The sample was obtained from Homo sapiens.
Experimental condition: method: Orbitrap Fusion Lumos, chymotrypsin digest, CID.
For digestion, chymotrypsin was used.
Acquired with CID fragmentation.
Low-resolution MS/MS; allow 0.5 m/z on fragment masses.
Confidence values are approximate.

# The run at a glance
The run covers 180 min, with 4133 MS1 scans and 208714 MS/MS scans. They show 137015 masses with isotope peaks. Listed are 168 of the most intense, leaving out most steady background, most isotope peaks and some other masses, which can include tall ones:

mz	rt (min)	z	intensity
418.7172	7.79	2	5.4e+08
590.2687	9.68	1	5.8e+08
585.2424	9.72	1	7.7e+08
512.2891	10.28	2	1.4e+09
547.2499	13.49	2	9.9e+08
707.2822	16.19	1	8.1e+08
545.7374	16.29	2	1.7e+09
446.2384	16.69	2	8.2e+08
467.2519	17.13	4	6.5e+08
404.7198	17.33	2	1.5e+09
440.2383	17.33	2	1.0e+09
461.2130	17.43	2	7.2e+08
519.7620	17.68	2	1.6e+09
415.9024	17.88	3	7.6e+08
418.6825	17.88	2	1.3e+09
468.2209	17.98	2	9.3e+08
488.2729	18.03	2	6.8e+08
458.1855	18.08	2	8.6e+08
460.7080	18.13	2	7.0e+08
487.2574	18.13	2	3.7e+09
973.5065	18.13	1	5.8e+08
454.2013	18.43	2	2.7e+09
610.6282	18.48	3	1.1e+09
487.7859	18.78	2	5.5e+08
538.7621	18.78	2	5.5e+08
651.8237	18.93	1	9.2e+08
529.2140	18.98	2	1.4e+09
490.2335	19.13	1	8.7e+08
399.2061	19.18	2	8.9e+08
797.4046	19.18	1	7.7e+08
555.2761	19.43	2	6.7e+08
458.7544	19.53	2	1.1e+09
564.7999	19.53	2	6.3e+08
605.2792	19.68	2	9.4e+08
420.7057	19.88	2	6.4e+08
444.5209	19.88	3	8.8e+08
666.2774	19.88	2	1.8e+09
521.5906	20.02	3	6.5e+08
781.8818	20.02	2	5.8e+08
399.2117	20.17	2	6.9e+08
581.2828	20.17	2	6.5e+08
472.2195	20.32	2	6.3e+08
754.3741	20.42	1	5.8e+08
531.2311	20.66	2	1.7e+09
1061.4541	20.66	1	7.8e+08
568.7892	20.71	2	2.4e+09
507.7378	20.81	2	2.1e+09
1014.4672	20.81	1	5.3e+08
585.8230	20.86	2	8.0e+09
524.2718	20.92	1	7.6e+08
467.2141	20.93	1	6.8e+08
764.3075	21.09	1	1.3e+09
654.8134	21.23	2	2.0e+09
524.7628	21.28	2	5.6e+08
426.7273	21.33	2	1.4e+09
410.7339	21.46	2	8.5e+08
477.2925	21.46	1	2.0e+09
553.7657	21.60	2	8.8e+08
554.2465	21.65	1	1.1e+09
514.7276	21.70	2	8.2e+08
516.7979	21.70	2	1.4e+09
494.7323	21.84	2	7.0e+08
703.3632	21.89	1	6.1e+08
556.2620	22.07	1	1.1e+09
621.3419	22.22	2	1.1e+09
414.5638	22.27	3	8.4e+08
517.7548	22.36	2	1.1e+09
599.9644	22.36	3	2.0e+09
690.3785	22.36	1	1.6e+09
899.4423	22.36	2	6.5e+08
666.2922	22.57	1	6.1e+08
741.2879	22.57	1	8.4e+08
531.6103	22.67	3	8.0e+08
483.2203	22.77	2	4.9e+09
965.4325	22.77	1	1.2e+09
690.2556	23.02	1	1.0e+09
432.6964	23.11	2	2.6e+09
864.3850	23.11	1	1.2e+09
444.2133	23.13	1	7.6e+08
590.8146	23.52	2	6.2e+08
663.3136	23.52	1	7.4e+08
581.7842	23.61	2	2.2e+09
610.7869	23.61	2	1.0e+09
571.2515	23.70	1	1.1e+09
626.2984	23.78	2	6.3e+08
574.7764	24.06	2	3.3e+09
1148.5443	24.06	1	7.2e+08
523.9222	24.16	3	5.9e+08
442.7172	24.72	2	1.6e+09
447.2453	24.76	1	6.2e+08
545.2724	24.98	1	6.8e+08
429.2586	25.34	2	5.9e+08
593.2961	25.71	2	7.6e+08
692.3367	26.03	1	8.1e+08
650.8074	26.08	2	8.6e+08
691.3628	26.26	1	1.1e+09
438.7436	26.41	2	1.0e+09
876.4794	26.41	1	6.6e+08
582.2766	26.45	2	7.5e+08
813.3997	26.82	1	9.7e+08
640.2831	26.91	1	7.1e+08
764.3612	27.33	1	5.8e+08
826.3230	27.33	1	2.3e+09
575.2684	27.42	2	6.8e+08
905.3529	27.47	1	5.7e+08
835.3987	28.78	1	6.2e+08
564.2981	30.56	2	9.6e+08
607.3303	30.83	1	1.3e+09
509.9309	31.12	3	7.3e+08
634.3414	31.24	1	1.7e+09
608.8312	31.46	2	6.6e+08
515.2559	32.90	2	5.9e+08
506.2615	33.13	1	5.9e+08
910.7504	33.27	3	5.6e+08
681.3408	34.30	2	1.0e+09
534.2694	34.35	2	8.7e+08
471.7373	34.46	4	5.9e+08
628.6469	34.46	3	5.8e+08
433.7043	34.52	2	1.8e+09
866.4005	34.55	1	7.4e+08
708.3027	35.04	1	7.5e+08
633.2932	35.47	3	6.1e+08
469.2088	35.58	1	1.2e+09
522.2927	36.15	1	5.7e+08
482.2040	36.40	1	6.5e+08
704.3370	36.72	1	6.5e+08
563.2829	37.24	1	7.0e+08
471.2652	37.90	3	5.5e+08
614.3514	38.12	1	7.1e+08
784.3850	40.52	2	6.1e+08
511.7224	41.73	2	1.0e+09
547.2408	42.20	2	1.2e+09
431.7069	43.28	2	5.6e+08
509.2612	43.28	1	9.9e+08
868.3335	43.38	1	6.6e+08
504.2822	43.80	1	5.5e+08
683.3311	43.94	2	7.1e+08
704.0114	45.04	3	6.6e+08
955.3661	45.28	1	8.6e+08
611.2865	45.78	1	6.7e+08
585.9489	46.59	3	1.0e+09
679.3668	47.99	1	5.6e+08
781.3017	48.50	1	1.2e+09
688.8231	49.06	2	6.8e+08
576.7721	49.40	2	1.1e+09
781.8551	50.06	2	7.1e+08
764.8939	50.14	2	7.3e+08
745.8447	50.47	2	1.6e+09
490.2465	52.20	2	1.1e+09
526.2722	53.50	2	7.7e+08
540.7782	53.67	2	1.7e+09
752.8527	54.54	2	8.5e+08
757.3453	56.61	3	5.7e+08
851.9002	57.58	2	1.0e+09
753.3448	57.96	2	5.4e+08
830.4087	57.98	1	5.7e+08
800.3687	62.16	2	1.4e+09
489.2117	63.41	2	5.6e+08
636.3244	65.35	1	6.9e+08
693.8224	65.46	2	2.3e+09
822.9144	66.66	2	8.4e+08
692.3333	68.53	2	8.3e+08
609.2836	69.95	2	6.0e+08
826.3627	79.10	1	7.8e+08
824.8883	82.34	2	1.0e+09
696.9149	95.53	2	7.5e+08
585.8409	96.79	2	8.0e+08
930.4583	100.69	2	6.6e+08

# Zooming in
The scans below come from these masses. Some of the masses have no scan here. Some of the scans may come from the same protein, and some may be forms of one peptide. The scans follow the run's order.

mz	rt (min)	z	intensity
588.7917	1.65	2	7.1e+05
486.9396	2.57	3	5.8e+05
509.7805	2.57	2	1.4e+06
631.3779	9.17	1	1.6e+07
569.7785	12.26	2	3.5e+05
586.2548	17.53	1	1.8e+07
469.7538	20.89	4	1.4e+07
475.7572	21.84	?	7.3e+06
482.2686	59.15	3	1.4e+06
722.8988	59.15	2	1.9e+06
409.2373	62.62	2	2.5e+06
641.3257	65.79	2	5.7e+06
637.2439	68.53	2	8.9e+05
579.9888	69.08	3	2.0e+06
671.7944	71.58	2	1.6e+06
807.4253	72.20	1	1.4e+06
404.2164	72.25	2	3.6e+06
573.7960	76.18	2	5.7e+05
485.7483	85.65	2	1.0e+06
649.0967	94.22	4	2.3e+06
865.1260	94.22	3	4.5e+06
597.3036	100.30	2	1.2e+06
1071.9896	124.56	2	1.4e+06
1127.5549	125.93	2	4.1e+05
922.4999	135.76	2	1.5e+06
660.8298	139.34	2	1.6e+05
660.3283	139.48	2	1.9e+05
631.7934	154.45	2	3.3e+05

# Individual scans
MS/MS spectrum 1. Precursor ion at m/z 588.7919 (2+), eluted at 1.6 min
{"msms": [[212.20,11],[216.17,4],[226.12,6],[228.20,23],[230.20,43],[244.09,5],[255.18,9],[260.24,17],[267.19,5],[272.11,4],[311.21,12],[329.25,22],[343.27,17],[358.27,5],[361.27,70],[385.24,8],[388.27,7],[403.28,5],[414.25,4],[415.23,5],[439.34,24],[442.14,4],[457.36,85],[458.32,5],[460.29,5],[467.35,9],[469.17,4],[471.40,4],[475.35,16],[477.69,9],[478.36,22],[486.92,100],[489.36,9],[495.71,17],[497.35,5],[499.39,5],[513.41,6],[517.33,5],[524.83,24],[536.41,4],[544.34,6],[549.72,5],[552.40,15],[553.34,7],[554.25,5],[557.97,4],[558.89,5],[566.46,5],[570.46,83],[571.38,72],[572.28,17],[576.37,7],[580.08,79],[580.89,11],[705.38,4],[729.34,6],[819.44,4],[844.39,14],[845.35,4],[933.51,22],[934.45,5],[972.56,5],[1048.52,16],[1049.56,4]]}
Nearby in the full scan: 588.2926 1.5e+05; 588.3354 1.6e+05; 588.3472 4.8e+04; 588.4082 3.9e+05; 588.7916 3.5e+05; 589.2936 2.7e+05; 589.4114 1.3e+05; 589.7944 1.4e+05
Matched peaks:
y4	576.37
y5	705.38
y6	819.44
y7	933.51
y7²⁺	467.35
y8	1048.52
y8²⁺	524.83
b2	244.09
b3	358.27
b7	844.39
b8	972.56
b8²⁺	486.92
y3-NH3	403.28
b2-H2O	226.12
a2	216.17
a6	729.34
precursor-H2O²⁺	580.08
b7+i	845.35
y7+i	934.45
y8+i	1049.56
Candidate: KDNNERSKW
ID confidence: 0.99
Alternative assignments: none found
Protein: Desmoplakin (DSP, P15924)

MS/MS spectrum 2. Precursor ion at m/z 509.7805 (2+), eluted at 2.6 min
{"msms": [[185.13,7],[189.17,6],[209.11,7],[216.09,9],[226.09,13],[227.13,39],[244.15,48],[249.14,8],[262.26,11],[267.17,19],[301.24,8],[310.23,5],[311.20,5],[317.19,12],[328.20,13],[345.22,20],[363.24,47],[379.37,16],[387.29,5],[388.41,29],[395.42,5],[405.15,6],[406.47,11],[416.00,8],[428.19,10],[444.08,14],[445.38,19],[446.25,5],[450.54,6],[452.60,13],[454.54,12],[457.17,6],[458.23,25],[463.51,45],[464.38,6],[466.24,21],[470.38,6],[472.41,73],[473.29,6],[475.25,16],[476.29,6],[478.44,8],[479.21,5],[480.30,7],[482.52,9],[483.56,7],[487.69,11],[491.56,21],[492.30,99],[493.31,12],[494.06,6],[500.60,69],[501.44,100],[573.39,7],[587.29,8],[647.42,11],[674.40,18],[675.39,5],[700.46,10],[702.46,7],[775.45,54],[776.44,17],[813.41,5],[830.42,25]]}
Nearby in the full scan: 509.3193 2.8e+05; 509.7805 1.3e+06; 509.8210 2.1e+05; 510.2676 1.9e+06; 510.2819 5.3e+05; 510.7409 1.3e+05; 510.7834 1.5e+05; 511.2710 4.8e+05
Matched peaks:
y2	189.17
y4	445.38
y5	573.39
y6	674.40
y7	775.45
y7²⁺	388.41
b2	244.15
b3	345.22
b4	446.25
b6	702.46
b7	830.42
b8²⁺	472.41
b2-H2O	226.09
b2-NH3	227.13
b3-NH3	328.20
b4-H2O	428.19
b7-NH3	813.41
a2	216.09
a3 or y3	317.19
precursor-H2O²⁺	500.60
y6+i	675.39
y7+i	776.44
Candidate: NETTKQKLG
ID confidence: 0.99
Alternative assignments: none found
Protein: Desmoplakin (DSP, P15924)

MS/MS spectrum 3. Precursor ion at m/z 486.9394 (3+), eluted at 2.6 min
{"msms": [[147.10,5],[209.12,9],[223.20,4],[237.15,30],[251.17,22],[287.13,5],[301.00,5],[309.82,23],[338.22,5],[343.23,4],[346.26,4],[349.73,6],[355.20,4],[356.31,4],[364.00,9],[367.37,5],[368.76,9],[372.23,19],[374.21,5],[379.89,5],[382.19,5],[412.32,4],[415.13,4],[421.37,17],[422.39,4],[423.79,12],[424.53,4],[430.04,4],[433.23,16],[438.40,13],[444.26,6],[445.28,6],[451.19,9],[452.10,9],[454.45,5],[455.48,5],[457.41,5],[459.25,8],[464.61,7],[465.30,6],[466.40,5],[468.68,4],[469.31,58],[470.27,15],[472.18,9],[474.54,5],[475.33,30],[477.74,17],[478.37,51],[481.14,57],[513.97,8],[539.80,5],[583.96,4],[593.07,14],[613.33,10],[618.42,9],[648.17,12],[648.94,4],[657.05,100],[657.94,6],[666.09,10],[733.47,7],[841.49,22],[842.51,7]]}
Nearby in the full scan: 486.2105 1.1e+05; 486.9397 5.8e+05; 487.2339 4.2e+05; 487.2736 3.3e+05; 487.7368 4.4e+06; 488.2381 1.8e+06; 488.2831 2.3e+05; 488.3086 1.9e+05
Matched peaks:
y1	147.10
y3	346.26
y4	433.23
y6	618.42
y6²⁺	309.82
y7	733.47
y7²⁺	367.37
y8²⁺	423.79
y12²⁺	666.09
b5	613.33
b6²⁺	364.00
b7	841.49
b7²⁺	421.37
b9²⁺	513.97
b10³⁺	372.23
b11²⁺	593.07
b12²⁺	657.05
b12³⁺ or y12-H2O³⁺	438.40
precursor-H2O³⁺	481.14
b7+i	842.51
Candidate: KRQAELDGKSAKQ
ID confidence: 0.99
Alternative assignments: none found
Protein: Desmoplakin (DSP, P15924)

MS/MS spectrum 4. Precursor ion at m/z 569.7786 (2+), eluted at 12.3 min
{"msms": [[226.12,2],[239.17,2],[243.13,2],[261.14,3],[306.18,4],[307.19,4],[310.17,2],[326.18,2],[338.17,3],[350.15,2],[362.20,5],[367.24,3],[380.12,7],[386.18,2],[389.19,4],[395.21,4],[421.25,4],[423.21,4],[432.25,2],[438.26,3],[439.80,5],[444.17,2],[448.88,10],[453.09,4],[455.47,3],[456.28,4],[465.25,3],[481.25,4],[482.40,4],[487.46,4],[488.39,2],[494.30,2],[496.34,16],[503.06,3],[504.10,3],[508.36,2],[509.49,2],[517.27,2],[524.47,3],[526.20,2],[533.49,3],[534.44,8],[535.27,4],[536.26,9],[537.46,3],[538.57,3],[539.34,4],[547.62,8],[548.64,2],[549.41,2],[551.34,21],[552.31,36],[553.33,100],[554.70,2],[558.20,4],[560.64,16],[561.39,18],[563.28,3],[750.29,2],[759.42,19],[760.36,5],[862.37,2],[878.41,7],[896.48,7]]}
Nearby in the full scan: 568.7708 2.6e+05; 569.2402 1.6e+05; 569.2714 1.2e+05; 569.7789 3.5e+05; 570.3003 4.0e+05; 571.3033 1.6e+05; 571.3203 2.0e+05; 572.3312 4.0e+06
Matched peaks:
y2	261.14
y3	389.19
y7	759.42
y8	896.48
y8²⁺	448.88
b7	750.29
b9²⁺	496.34
b3-H2O	362.20
precursor-H2O²⁺	560.64
y7+i	760.36
Candidate: NQHPASDKIE
ID confidence: 0.99
Alternative assignments: none found
Protein: Desmoplakin (DSP, P15924)

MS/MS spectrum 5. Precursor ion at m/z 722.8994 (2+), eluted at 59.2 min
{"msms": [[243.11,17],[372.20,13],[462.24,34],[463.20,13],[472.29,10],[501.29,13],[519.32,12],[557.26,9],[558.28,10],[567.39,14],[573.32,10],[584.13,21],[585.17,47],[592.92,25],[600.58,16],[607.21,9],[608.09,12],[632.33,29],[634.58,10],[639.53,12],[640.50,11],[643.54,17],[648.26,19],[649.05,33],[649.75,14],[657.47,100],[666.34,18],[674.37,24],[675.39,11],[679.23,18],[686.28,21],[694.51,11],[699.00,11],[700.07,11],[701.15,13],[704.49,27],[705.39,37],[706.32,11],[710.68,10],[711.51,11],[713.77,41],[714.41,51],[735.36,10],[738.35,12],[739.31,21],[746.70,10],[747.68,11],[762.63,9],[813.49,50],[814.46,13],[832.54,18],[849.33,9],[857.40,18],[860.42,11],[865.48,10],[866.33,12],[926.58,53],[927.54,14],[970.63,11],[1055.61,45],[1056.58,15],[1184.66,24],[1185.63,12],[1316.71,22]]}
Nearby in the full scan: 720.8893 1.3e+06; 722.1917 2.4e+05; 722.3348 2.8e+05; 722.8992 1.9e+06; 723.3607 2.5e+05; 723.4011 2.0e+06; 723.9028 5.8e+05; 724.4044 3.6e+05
Matched peaks:
y4	519.32
y5	632.33
y7	860.42
y11	1316.71
b2	243.11
b4	472.29
b7	813.49
b8	926.58
b9	1055.61
b10	1184.66
b11²⁺	657.47
y3-H2O	372.20
b5-H2O	567.39
b10²⁺ or y10-H2O²⁺	592.92
precursor-H2O²⁺	713.77
b7+i	814.46
b8+i	927.54
b9+i	1056.58
Candidate: KNTKIEVLEEEL
ID confidence: 0.99
Alternative assignments: none found
Protein: Desmoplakin (DSP, P15924)

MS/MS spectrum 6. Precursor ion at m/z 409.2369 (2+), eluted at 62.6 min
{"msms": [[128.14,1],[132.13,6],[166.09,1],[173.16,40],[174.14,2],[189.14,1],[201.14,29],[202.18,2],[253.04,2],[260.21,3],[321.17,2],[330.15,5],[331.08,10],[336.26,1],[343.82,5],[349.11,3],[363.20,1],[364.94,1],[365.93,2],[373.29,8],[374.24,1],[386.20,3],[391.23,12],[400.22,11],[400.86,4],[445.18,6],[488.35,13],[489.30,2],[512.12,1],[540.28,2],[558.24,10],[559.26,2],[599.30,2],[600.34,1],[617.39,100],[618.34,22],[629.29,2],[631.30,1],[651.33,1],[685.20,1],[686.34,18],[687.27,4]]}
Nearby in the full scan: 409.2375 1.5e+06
Matched peaks:
y1	132.13
y2	260.21
y3	373.29
y4	488.35
y5	617.39
y6²⁺	365.93
b2	201.14
b3	330.15
b4	445.18
b5	558.24
b6	686.34
b6²⁺	343.82
y5-H2O	599.30
b5-H2O	540.28
a2	173.16
precursor-H2O²⁺	400.22
y3+i	374.24
y4+i	489.30
b5+i	559.26
y5+i	618.34
b6+i	687.27
Candidate: SLEDLKL
ID confidence: 0.99
Alternative assignments: none found
Protein: Desmoplakin (DSP, P15924) (or a close relative)

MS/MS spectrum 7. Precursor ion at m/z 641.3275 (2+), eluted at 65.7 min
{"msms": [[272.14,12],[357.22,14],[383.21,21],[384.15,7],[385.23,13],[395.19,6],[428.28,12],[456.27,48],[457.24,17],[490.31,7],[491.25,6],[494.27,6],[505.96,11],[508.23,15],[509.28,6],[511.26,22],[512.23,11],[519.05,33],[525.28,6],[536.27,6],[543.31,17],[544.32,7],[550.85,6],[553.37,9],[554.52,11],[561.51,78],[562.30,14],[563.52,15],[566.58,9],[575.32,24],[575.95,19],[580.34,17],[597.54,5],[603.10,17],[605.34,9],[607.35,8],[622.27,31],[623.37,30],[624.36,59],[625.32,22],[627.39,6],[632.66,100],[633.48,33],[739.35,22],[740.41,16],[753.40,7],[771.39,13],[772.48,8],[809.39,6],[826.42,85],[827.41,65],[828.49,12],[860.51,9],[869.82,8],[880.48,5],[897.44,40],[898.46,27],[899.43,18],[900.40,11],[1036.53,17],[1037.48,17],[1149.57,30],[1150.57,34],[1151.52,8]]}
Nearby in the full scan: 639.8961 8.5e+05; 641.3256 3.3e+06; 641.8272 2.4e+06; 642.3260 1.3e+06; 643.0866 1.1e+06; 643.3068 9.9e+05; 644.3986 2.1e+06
Matched peaks:
y3	383.21
y4	511.26
y6	739.35
y7	826.42
y8	897.44
y9²⁺	505.96
y10²⁺	563.52
b3	272.14
b4	385.23
b5	456.27
b6	543.31
b8	771.39
b10	1036.53
b10²⁺	519.05
b11	1149.57
b11²⁺	575.32
y4-NH3	494.27
y5-H2O	622.27
y7-NH3	809.39
y8-NH3	880.48
b6-H2O	525.28
b7-H2O	624.36
b8-H2O	753.40
a4	357.22
a5	428.28
precursor-H2O²⁺	632.66
y3+i	384.15
b5+i	457.24
b6+i	544.32
b7-H2O+i	625.32
b8+i	772.48
y8+i	898.46
Candidate: GVDLASVEQHIN
ID confidence: 0.99
Alternative assignments: none found
Protein: Desmoplakin (DSP, P15924)

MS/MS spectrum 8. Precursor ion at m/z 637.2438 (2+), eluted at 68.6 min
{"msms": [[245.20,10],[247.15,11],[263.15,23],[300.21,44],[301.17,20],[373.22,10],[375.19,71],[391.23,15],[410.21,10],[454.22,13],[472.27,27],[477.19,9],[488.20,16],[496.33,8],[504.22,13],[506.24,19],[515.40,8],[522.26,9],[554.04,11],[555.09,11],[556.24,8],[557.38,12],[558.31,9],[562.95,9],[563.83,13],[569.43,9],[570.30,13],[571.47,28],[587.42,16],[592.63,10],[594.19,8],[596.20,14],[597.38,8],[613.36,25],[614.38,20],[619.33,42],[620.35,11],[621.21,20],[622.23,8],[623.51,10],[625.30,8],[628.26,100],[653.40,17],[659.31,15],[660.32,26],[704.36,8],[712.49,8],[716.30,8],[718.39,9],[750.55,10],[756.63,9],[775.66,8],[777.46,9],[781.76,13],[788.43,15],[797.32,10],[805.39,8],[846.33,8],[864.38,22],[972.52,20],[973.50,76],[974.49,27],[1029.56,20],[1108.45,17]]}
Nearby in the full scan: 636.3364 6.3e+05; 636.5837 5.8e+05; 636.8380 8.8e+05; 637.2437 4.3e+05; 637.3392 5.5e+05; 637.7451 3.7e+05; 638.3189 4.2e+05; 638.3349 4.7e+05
Matched peaks:
y3	410.21
y4	596.20
y5	653.40
y7	797.32
b4	477.19
b6	621.21
b8	864.38
b10	1108.45
b3-NH3	373.22
b7-H2O	660.32
b8-H2O	846.33
precursor-H2O²⁺	628.26
b6+i	622.23
Candidate: TC[Carbamidomethyl]QSGSGWDEF
ID confidence: 0.95
Alternative assignments: none found
Protein: Desmoplakin (DSP, P15924)

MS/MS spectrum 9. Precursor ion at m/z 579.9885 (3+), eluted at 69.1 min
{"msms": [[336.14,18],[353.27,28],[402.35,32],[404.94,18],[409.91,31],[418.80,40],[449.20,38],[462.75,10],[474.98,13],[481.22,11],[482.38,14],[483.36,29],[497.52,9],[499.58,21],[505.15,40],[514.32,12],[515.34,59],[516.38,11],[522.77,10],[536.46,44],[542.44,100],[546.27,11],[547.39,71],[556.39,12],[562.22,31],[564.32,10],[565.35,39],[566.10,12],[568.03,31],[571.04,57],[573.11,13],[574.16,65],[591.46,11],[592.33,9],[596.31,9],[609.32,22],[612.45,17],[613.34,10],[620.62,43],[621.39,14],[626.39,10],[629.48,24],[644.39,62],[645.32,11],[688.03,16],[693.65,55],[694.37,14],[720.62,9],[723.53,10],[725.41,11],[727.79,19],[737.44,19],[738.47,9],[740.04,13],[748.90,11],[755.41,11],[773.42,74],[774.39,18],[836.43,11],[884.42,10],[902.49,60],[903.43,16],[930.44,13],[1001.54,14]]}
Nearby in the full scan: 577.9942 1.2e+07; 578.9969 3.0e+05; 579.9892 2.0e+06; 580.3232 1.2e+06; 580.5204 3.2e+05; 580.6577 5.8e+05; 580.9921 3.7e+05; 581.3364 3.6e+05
Matched peaks:
y3	402.35
y4	515.34
y5	644.39
y6	773.42
y7	902.49
y8	1001.54
y9²⁺	565.35
y10²⁺	629.48
y11²⁺	693.65
b3	353.27
b4	481.22
b5	609.32
b6	737.44
b7	836.43
b7²⁺	418.80
b8²⁺	483.36
b10²⁺	612.45
b13³⁺	536.46
y5-H2O	626.39
y6-H2O	755.41
b3-NH3	336.14
b7-H2O²⁺	409.91
precursor-H2O³⁺	574.16
y4+i	516.38
y5+i	645.32
b6+i	738.47
y6+i	774.39
y7+i	903.43
Candidate: [Gln->pyro-Glu]-QLQKQKVEEELNRL
ID confidence: 0.99
Alternative assignments: none found
Protein: Desmoplakin (DSP, P15924)

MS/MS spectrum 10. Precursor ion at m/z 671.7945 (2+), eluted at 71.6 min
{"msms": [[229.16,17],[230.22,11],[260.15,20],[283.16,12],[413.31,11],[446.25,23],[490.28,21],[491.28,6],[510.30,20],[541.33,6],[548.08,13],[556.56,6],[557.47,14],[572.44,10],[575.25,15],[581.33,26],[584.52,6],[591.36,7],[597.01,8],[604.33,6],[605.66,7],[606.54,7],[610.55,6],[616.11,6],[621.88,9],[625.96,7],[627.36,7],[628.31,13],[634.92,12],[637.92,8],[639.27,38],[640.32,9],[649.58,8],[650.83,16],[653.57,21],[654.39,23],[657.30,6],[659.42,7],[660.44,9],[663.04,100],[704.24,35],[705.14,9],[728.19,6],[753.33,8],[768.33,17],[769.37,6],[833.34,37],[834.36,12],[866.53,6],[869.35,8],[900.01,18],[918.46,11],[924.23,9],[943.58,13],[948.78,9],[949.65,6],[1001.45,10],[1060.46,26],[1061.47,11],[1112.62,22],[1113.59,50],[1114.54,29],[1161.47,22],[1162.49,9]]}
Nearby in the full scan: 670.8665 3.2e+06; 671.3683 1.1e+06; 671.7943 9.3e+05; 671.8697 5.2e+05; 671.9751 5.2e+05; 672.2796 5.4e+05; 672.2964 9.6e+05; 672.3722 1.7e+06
Matched peaks:
y2	283.16
y4	510.30
y5	639.27
y6	768.33
y7	869.35
b5	575.25
b6	704.24
b7	833.34
b9	1060.46
b10	1161.47
a4	446.25
precursor-H2O²⁺	663.04
y5+i	640.32
b6+i	705.14
y6+i	769.37
b7+i	834.36
b9+i	1061.47
b10+i	1162.49
Candidate: FDPNTEENLTY
ID confidence: 0.99
Alternative assignments: none found
Protein: Desmoplakin (DSP, P15924) (or a close relative)

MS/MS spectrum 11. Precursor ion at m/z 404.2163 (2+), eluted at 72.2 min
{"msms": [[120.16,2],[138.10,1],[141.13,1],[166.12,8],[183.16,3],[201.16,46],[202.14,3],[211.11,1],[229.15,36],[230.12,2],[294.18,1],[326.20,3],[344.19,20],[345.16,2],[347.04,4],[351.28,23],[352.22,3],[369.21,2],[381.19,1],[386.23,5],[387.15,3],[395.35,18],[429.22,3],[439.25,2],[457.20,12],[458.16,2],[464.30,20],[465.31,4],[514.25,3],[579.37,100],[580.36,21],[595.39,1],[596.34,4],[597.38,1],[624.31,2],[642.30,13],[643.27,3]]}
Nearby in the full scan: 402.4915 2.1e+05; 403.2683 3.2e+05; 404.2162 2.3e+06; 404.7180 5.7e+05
Matched peaks:
y1	166.12
y2	294.18
y3	351.28
y4	464.30
y5	579.37
b2	229.15
b3	344.19
b4	457.20
b5	514.25
b6	642.30
b3-H2O	326.20
b4-H2O	439.25
a2	201.16
a4	429.22
precursor-H2O²⁺	395.35
imm. F	120.16
y3+i	352.22
b4+i	458.16
y4+i	465.31
y5+i	580.36
b6+i	643.27
Candidate: DLDLGKF
ID confidence: 0.99
Alternative assignments: none found
Protein: Desmoplakin (DSP, P15924)

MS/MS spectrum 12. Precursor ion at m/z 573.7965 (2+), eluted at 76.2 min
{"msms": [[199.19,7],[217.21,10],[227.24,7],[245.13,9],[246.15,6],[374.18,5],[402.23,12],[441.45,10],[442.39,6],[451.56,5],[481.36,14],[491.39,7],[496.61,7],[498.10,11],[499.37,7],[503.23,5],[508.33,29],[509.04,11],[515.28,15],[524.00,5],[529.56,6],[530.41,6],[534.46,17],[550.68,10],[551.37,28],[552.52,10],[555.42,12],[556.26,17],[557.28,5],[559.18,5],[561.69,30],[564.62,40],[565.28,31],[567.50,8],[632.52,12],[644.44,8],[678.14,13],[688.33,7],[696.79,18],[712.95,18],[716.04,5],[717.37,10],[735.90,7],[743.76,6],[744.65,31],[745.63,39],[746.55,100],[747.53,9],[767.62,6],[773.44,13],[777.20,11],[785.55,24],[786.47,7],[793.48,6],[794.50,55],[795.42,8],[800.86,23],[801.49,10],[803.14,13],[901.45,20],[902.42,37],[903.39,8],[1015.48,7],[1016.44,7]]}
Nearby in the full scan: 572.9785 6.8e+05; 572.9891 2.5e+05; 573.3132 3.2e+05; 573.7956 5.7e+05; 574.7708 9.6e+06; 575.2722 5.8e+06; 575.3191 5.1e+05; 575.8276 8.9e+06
Matched peaks:
y2	246.15
y3	402.23
y4	515.28
y5	644.44
y6	773.44
y7	902.42
b2	245.13
b3	374.18
b4	503.23
b7	901.45
b2-H2O	227.24
a2	217.21
a6	717.37
y8²⁺ or b8²⁺	508.33
precursor-H2O²⁺	564.62
y7+i	903.39
Candidate: MLEEELRNL
ID confidence: 0.98
Alternative assignments: none found
Protein: Desmoplakin (DSP, P15924)

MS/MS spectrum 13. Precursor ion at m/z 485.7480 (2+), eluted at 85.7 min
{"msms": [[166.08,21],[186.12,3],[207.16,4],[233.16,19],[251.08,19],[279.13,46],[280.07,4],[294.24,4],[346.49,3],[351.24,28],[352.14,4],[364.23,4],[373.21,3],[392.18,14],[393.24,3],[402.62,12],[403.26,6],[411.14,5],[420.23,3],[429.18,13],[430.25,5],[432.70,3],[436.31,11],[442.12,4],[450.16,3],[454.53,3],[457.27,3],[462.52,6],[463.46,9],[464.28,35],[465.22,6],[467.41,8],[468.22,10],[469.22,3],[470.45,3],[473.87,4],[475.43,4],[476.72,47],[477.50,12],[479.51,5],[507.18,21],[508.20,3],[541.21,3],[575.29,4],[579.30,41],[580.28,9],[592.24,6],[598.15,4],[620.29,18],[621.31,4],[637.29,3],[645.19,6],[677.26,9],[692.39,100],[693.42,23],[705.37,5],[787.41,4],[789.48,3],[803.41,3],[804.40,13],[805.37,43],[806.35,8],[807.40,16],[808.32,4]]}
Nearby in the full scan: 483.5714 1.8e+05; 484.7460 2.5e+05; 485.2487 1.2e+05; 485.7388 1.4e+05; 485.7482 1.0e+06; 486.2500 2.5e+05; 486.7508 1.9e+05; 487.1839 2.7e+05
Against scan 11, the neutral mass is about 163.06 Da heavier. Recurring here: that scan's y1, y2, y3, y4 and y5. Shifted by that mass: scan 11's b2 to 392.18 (b3 here), b3 to 507.18 (b4 here), b4 to 620.29 (b5 here), b5 to 677.26 (b6 here), b6 to 805.37 (b7 here).
Matched peaks:
y1	166.08
y2	294.24
y3	351.24
y4	464.28
y5	579.30
y6	692.39
y7	807.40
b2	279.13
b3	392.18
b4	507.18
b5	620.29
b6	677.26
b7	805.37
y7-H2O	789.48
b7-H2O	787.41
a2	251.08
a3	364.23
precursor-H2O²⁺	476.72
y3+i	352.14
b3+i	393.24
y4+i	465.22
b4+i	508.20
y5+i	580.28
b5+i	621.31
y6+i	693.42
b7+i	806.35
y7+i	808.32
Candidate: YDLDLGKF
ID confidence: 0.99
Alternative assignments: none found
Protein: Desmoplakin (DSP, P15924)

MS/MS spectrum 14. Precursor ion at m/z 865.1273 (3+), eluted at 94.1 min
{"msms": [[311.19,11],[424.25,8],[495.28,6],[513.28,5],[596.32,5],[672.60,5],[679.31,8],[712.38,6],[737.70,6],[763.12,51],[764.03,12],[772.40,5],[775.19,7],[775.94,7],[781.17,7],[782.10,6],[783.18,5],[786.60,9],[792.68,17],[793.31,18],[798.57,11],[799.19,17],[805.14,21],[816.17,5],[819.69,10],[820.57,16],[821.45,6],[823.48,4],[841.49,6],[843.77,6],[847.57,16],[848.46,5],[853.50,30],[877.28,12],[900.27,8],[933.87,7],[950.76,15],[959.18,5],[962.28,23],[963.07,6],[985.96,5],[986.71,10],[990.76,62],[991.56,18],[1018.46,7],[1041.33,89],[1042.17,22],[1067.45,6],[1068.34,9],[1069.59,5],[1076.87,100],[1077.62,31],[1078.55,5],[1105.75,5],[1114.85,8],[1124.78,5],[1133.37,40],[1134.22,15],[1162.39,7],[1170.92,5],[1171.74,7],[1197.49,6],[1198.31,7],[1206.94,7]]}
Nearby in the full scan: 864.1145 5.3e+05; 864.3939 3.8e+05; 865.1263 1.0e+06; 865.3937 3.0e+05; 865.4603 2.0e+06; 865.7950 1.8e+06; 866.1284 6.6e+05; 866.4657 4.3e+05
Matched peaks:
y13²⁺	763.12
y14²⁺	820.57
y15²⁺	877.28
y17²⁺	962.28
y18²⁺	990.76
y19²⁺	1041.33
y20²⁺	1076.87
y21²⁺	1133.37
y22³⁺	798.57
b5	513.28
b9	841.49
b18²⁺	959.18
b21²⁺	1114.85
b23²⁺	1206.94
b23³⁺	805.14
y7-H2O	772.40
b3-H2O	311.19
b4-H2O	424.25
b5-H2O	495.28
b9-H2O	823.48
Candidate: EAQIATGGIIDPKESHRLPVDIAY
ID confidence: 0.99
Alternative assignments: none found
Protein: Desmoplakin (DSP, P15924)

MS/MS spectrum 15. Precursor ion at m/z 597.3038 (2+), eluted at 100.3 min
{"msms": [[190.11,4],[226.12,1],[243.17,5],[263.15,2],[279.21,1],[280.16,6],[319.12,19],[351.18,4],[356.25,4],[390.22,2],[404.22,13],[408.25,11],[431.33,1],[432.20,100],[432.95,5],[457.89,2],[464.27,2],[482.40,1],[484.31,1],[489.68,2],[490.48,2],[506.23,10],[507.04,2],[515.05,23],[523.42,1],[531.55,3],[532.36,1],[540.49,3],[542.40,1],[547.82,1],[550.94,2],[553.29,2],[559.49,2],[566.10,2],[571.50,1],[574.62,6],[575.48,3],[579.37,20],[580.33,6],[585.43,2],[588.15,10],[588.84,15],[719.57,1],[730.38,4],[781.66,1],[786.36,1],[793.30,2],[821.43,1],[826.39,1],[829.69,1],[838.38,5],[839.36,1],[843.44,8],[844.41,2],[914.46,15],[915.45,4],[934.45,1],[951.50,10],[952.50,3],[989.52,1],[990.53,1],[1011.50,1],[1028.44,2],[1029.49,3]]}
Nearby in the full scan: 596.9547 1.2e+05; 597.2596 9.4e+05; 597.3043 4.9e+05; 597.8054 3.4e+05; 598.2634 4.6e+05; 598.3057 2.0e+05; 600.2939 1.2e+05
Matched peaks:
y2	280.16
y3	351.18
y7	838.38
y8	951.50
y9²⁺	540.49
b2	243.17
b3	356.25
b6	730.38
b7	843.44
b8	914.46
b9²⁺	515.05
precursor-H2O²⁺	588.15
y7+i	839.36
b7+i	844.41
b8+i	915.45
y8+i	952.50
Candidate: NQLKDMLANF
ID confidence: 0.99
Alternative assignments: none found
Protein: Desmoplakin (DSP, P15924)

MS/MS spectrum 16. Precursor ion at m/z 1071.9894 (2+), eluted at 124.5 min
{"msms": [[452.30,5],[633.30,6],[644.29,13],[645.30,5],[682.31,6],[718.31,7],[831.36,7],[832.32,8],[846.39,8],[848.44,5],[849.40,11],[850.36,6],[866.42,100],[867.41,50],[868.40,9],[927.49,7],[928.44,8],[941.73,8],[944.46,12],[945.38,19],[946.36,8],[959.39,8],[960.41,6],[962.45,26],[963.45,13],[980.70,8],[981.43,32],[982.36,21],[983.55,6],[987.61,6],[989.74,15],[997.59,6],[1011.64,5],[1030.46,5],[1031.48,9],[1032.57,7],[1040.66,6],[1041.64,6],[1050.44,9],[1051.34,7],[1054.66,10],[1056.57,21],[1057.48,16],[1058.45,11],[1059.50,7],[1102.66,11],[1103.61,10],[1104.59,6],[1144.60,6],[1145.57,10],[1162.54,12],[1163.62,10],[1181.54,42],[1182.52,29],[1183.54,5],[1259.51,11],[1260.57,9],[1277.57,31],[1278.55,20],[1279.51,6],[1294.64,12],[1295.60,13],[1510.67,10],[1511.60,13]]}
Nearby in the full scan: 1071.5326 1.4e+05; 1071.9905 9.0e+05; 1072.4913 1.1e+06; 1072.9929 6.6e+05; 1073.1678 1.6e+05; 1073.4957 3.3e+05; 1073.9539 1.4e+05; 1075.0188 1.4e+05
Matched peaks:
y4	452.30
y6	682.31
y8	866.42
y9	981.43
y11	1181.54
y12	1294.64
y14	1510.67
b5	633.30
b7	849.40
b8	962.45
b10	1162.54
b11	1277.57
y8-H2O	848.44
y10-H2O	1050.44
b7-H2O	831.36
b7-NH3	832.32
b8-H2O	944.46
b8-NH3	945.38
b10-H2O	1144.60
b10-NH3	1145.57
b11-H2O	1259.51
b18²⁺ or y18-H2O²⁺	989.74
b7+i	850.36
y8+i	867.41
b8-NH3+i	946.36
y9+i	982.36
b10+i	1163.62
y11+i	1182.52
b11+i	1278.55
Candidate: FNEELSEILSDPSDDTKGF
ID confidence: 0.99
Alternative assignments: none found
Protein: Desmoplakin (DSP, P15924)

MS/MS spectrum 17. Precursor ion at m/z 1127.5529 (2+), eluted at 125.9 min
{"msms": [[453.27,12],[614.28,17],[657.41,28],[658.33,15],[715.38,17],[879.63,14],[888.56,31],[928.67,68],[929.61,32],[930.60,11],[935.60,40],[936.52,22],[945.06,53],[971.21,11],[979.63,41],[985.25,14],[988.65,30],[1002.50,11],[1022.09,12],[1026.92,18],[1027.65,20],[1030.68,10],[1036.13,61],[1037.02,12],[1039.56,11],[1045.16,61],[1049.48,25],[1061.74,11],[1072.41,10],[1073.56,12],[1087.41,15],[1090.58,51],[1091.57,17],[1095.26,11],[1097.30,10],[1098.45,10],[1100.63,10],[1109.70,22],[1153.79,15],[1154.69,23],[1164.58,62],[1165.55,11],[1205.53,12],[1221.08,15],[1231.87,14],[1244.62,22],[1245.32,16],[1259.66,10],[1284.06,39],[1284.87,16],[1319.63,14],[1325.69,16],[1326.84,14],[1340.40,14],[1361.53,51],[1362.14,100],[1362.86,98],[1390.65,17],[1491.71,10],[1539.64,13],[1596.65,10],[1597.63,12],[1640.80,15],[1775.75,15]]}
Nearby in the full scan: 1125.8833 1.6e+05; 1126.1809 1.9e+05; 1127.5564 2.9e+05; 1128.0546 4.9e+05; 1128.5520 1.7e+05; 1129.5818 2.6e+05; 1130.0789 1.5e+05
Matched peaks:
y10	1090.58
y11	1205.53
y12	1319.63
y14	1539.64
y15	1640.80
b6	614.28
b7	715.38
b9	935.60
b10	1049.48
b11	1164.58
b13	1390.65
b14	1491.71
b17	1775.75
b17²⁺	888.56
b18²⁺	945.06
b19²⁺	988.65
b20²⁺	1045.16
y10-NH3	1073.56
b12-NH3	1244.62
b9+i	936.52
y10+i	1091.57
b11+i	1165.55
Candidate: SAERAVTGYNDPETGNIISLF
ID confidence: 0.99
Alternative assignments: none found
Protein: Desmoplakin (DSP, P15924)

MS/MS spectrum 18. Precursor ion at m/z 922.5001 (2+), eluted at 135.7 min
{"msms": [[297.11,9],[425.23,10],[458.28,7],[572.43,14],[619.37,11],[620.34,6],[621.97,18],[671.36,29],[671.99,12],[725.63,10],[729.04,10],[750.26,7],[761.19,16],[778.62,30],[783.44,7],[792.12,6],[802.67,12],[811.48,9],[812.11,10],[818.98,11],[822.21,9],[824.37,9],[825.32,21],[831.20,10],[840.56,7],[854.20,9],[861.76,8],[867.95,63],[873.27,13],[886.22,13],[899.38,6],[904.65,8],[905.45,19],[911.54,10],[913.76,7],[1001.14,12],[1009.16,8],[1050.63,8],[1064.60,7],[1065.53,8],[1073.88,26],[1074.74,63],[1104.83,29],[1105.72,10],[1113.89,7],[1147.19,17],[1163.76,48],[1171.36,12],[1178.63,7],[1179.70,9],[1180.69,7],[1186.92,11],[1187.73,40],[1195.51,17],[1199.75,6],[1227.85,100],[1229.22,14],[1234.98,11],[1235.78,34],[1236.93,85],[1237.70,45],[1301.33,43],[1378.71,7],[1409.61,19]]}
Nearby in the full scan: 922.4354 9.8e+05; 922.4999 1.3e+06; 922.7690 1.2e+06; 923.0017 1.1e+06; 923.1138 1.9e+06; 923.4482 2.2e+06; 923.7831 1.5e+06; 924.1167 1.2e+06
Matched peaks:
y17²⁺	873.27
b8	824.37
b10	1050.63
b11	1179.70
b13	1378.71
b14²⁺	725.63
b15²⁺	761.19
b16²⁺	811.48
precursor-H2O²⁺	913.76
b11+i	1180.69
Candidate: VRPGTALELLEAQAATGF
ID confidence: 0.65
Alternative assignments: none found
Protein: Desmoplakin (DSP, P15924), if the peptide is right

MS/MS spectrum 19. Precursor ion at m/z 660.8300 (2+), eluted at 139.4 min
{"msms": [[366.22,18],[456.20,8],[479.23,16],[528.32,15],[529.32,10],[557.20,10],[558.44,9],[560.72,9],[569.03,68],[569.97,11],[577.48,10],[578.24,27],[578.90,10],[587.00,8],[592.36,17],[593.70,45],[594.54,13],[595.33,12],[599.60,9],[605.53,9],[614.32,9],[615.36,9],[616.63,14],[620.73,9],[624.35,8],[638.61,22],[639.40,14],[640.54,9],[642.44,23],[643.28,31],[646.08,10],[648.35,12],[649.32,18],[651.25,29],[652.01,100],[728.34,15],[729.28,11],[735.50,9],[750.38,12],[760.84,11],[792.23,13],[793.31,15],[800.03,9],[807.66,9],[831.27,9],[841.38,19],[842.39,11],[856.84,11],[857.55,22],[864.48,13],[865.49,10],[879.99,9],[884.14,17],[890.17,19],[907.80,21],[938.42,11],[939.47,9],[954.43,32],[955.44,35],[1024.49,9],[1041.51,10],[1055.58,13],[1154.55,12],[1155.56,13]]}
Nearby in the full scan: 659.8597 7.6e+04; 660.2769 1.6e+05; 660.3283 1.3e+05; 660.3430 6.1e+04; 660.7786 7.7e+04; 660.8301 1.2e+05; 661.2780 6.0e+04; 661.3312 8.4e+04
Matched peaks:
y3	366.22
y4	479.23
y5	592.36
y8	864.48
b4	456.20
b5	557.20
b6	614.32
b7	728.34
b8	841.38
b9	954.43
b10	1041.51
b11	1154.55
b10-NH3	1024.49
precursor-H2O²⁺	651.25
b8+i	842.39
Candidate: NDPETGNIISLF isolated at M+1
ID confidence: 0.99
Alternative assignments: none found
Protein: Desmoplakin (DSP, P15924)

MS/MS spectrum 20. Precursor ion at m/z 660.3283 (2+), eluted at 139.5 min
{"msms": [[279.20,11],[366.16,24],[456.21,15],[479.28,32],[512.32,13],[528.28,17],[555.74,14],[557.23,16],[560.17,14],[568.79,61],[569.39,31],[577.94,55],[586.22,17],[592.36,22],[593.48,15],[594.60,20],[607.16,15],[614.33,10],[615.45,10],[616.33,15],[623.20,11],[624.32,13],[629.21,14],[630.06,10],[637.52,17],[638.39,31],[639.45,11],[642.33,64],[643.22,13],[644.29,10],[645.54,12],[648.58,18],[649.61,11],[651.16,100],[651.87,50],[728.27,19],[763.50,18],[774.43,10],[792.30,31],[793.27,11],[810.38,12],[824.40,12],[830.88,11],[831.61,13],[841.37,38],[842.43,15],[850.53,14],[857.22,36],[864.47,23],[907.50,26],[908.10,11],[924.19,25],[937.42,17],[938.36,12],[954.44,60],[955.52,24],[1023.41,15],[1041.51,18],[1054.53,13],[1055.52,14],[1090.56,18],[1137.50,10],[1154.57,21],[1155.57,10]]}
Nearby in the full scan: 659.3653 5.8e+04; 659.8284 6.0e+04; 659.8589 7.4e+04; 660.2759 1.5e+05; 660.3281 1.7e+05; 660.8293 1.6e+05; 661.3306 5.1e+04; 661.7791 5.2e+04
Compared with scan 17, this peptide measures about 934.45 Da lighter. Shared peaks include that scan's y10. Shifted by that mass: scan 17's b13 to 456.21 (b4 here), b14 to 557.23 (b5 here), b17 to 841.37 (b8 here).
Matched peaks:
y2	279.20
y3	366.16
y4	479.28
y5	592.36
y7	763.50
y8	864.47
y10	1090.56
b4	456.21
b5	557.23
b6	614.33
b7	728.27
b8	841.37
b9	954.44
b10	1041.51
b11	1154.57
b8-NH3	824.40
b9-NH3	937.42
b10-H2O	1023.41
b11-NH3	1137.50
a6	586.22
precursor-H2O²⁺	651.16
b8+i	842.43
b9-NH3+i	938.36
b9+i	955.52
b11+i	1155.57
Candidate: NDPETGNIISLF
ID confidence: 0.99
Alternative assignments: none found
Protein: Desmoplakin (DSP, P15924)

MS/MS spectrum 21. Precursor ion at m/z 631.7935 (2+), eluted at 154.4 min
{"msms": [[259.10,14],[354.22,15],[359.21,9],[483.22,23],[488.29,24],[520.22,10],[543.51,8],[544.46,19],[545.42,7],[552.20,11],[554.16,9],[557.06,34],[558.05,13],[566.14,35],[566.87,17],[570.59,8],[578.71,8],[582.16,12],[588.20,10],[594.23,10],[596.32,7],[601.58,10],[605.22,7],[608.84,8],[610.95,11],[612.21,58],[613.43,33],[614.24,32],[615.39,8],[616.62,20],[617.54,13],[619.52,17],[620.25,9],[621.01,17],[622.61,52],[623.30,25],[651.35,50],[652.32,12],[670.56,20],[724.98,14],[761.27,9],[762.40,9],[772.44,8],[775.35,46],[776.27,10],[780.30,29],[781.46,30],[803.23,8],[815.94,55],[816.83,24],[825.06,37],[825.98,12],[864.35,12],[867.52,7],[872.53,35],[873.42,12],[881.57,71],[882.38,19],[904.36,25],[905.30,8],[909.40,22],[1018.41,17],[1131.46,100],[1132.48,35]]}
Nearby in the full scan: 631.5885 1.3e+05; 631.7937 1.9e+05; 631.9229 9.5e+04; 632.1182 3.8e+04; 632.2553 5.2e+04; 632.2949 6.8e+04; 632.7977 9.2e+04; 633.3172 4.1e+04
Matched peaks:
y3	359.21
y4	488.29
y5	651.35
y6	780.30
y7	909.40
b3	354.22
b4	483.22
b5	612.21
b6	775.35
b7	904.36
b8	1018.41
b9	1131.46
b5-H2O	594.23
precursor-H2O²⁺	622.61
y5+i	652.32
b6+i	776.27
b7+i	905.30
b9+i	1132.48
Candidate: [Gln->pyro-Glu]-QLEEEYENLL
ID confidence: 0.99
Alternative assignments: none found
Protein: Desmoplakin (DSP, P15924)

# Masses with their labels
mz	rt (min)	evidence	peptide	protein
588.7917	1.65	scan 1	KDNNERSKW	DSP
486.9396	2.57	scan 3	KRQAELDGKSAKQ	DSP
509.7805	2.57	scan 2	NETTKQKLG	DSP
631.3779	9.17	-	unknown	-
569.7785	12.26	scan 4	NQHPASDKIE	DSP
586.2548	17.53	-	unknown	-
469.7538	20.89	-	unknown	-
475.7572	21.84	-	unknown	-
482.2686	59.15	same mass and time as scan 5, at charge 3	KNTKIEVLEEEL	DSP
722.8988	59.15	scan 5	KNTKIEVLEEEL	DSP
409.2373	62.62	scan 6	SLEDLKL	DSP (or a close relative)
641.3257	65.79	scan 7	GVDLASVEQHIN	DSP
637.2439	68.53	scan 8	TC[Carbamidomethyl]QSGSGWDEF	DSP
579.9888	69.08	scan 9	[Gln->pyro-Glu]-QLQKQKVEEELNRL	DSP
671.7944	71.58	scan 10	FDPNTEENLTY	DSP (or a close relative)
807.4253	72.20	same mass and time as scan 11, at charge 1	DLDLGKF	DSP
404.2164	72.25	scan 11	DLDLGKF	DSP
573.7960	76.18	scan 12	MLEEELRNL	DSP
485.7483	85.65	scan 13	YDLDLGKF	DSP
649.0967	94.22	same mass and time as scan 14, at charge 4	EAQIATGGIIDPKESHRLPVDIAY	DSP
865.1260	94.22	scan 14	EAQIATGGIIDPKESHRLPVDIAY	DSP
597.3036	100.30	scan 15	NQLKDMLANF	DSP
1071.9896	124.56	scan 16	FNEELSEILSDPSDDTKGF	DSP
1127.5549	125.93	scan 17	SAERAVTGYNDPETGNIISLF	DSP
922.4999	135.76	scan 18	VRPGTALELLEAQAATGF (uncertain)	DSP, if the peptide is right
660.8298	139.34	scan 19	NDPETGNIISLF isolated at M+1	DSP
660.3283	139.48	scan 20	NDPETGNIISLF	DSP
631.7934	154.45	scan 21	[Gln->pyro-Glu]-QLEEEYENLL	DSP

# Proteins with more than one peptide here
- Scans 1, 2, 3, 4, 5, 6, 7, 8, 9, 10, 11, 12, 13, 14, 15, 16, 17, 19, 20 and 21: 19 peptides of Desmoplakin (DSP, P15924). These scans cover residues 173-183, 208-219, 250-259, 339-348, 485-493, 724-733, 849-856, 1023-1041, 1083-1095, 1567-1580, 1719-1727, 2265-2273, 2331-2351, 2369-2392 and 2397-2426 of its 2871 residues. 2 of the peptides could also come from a close relative. Scan 18 may belong here too.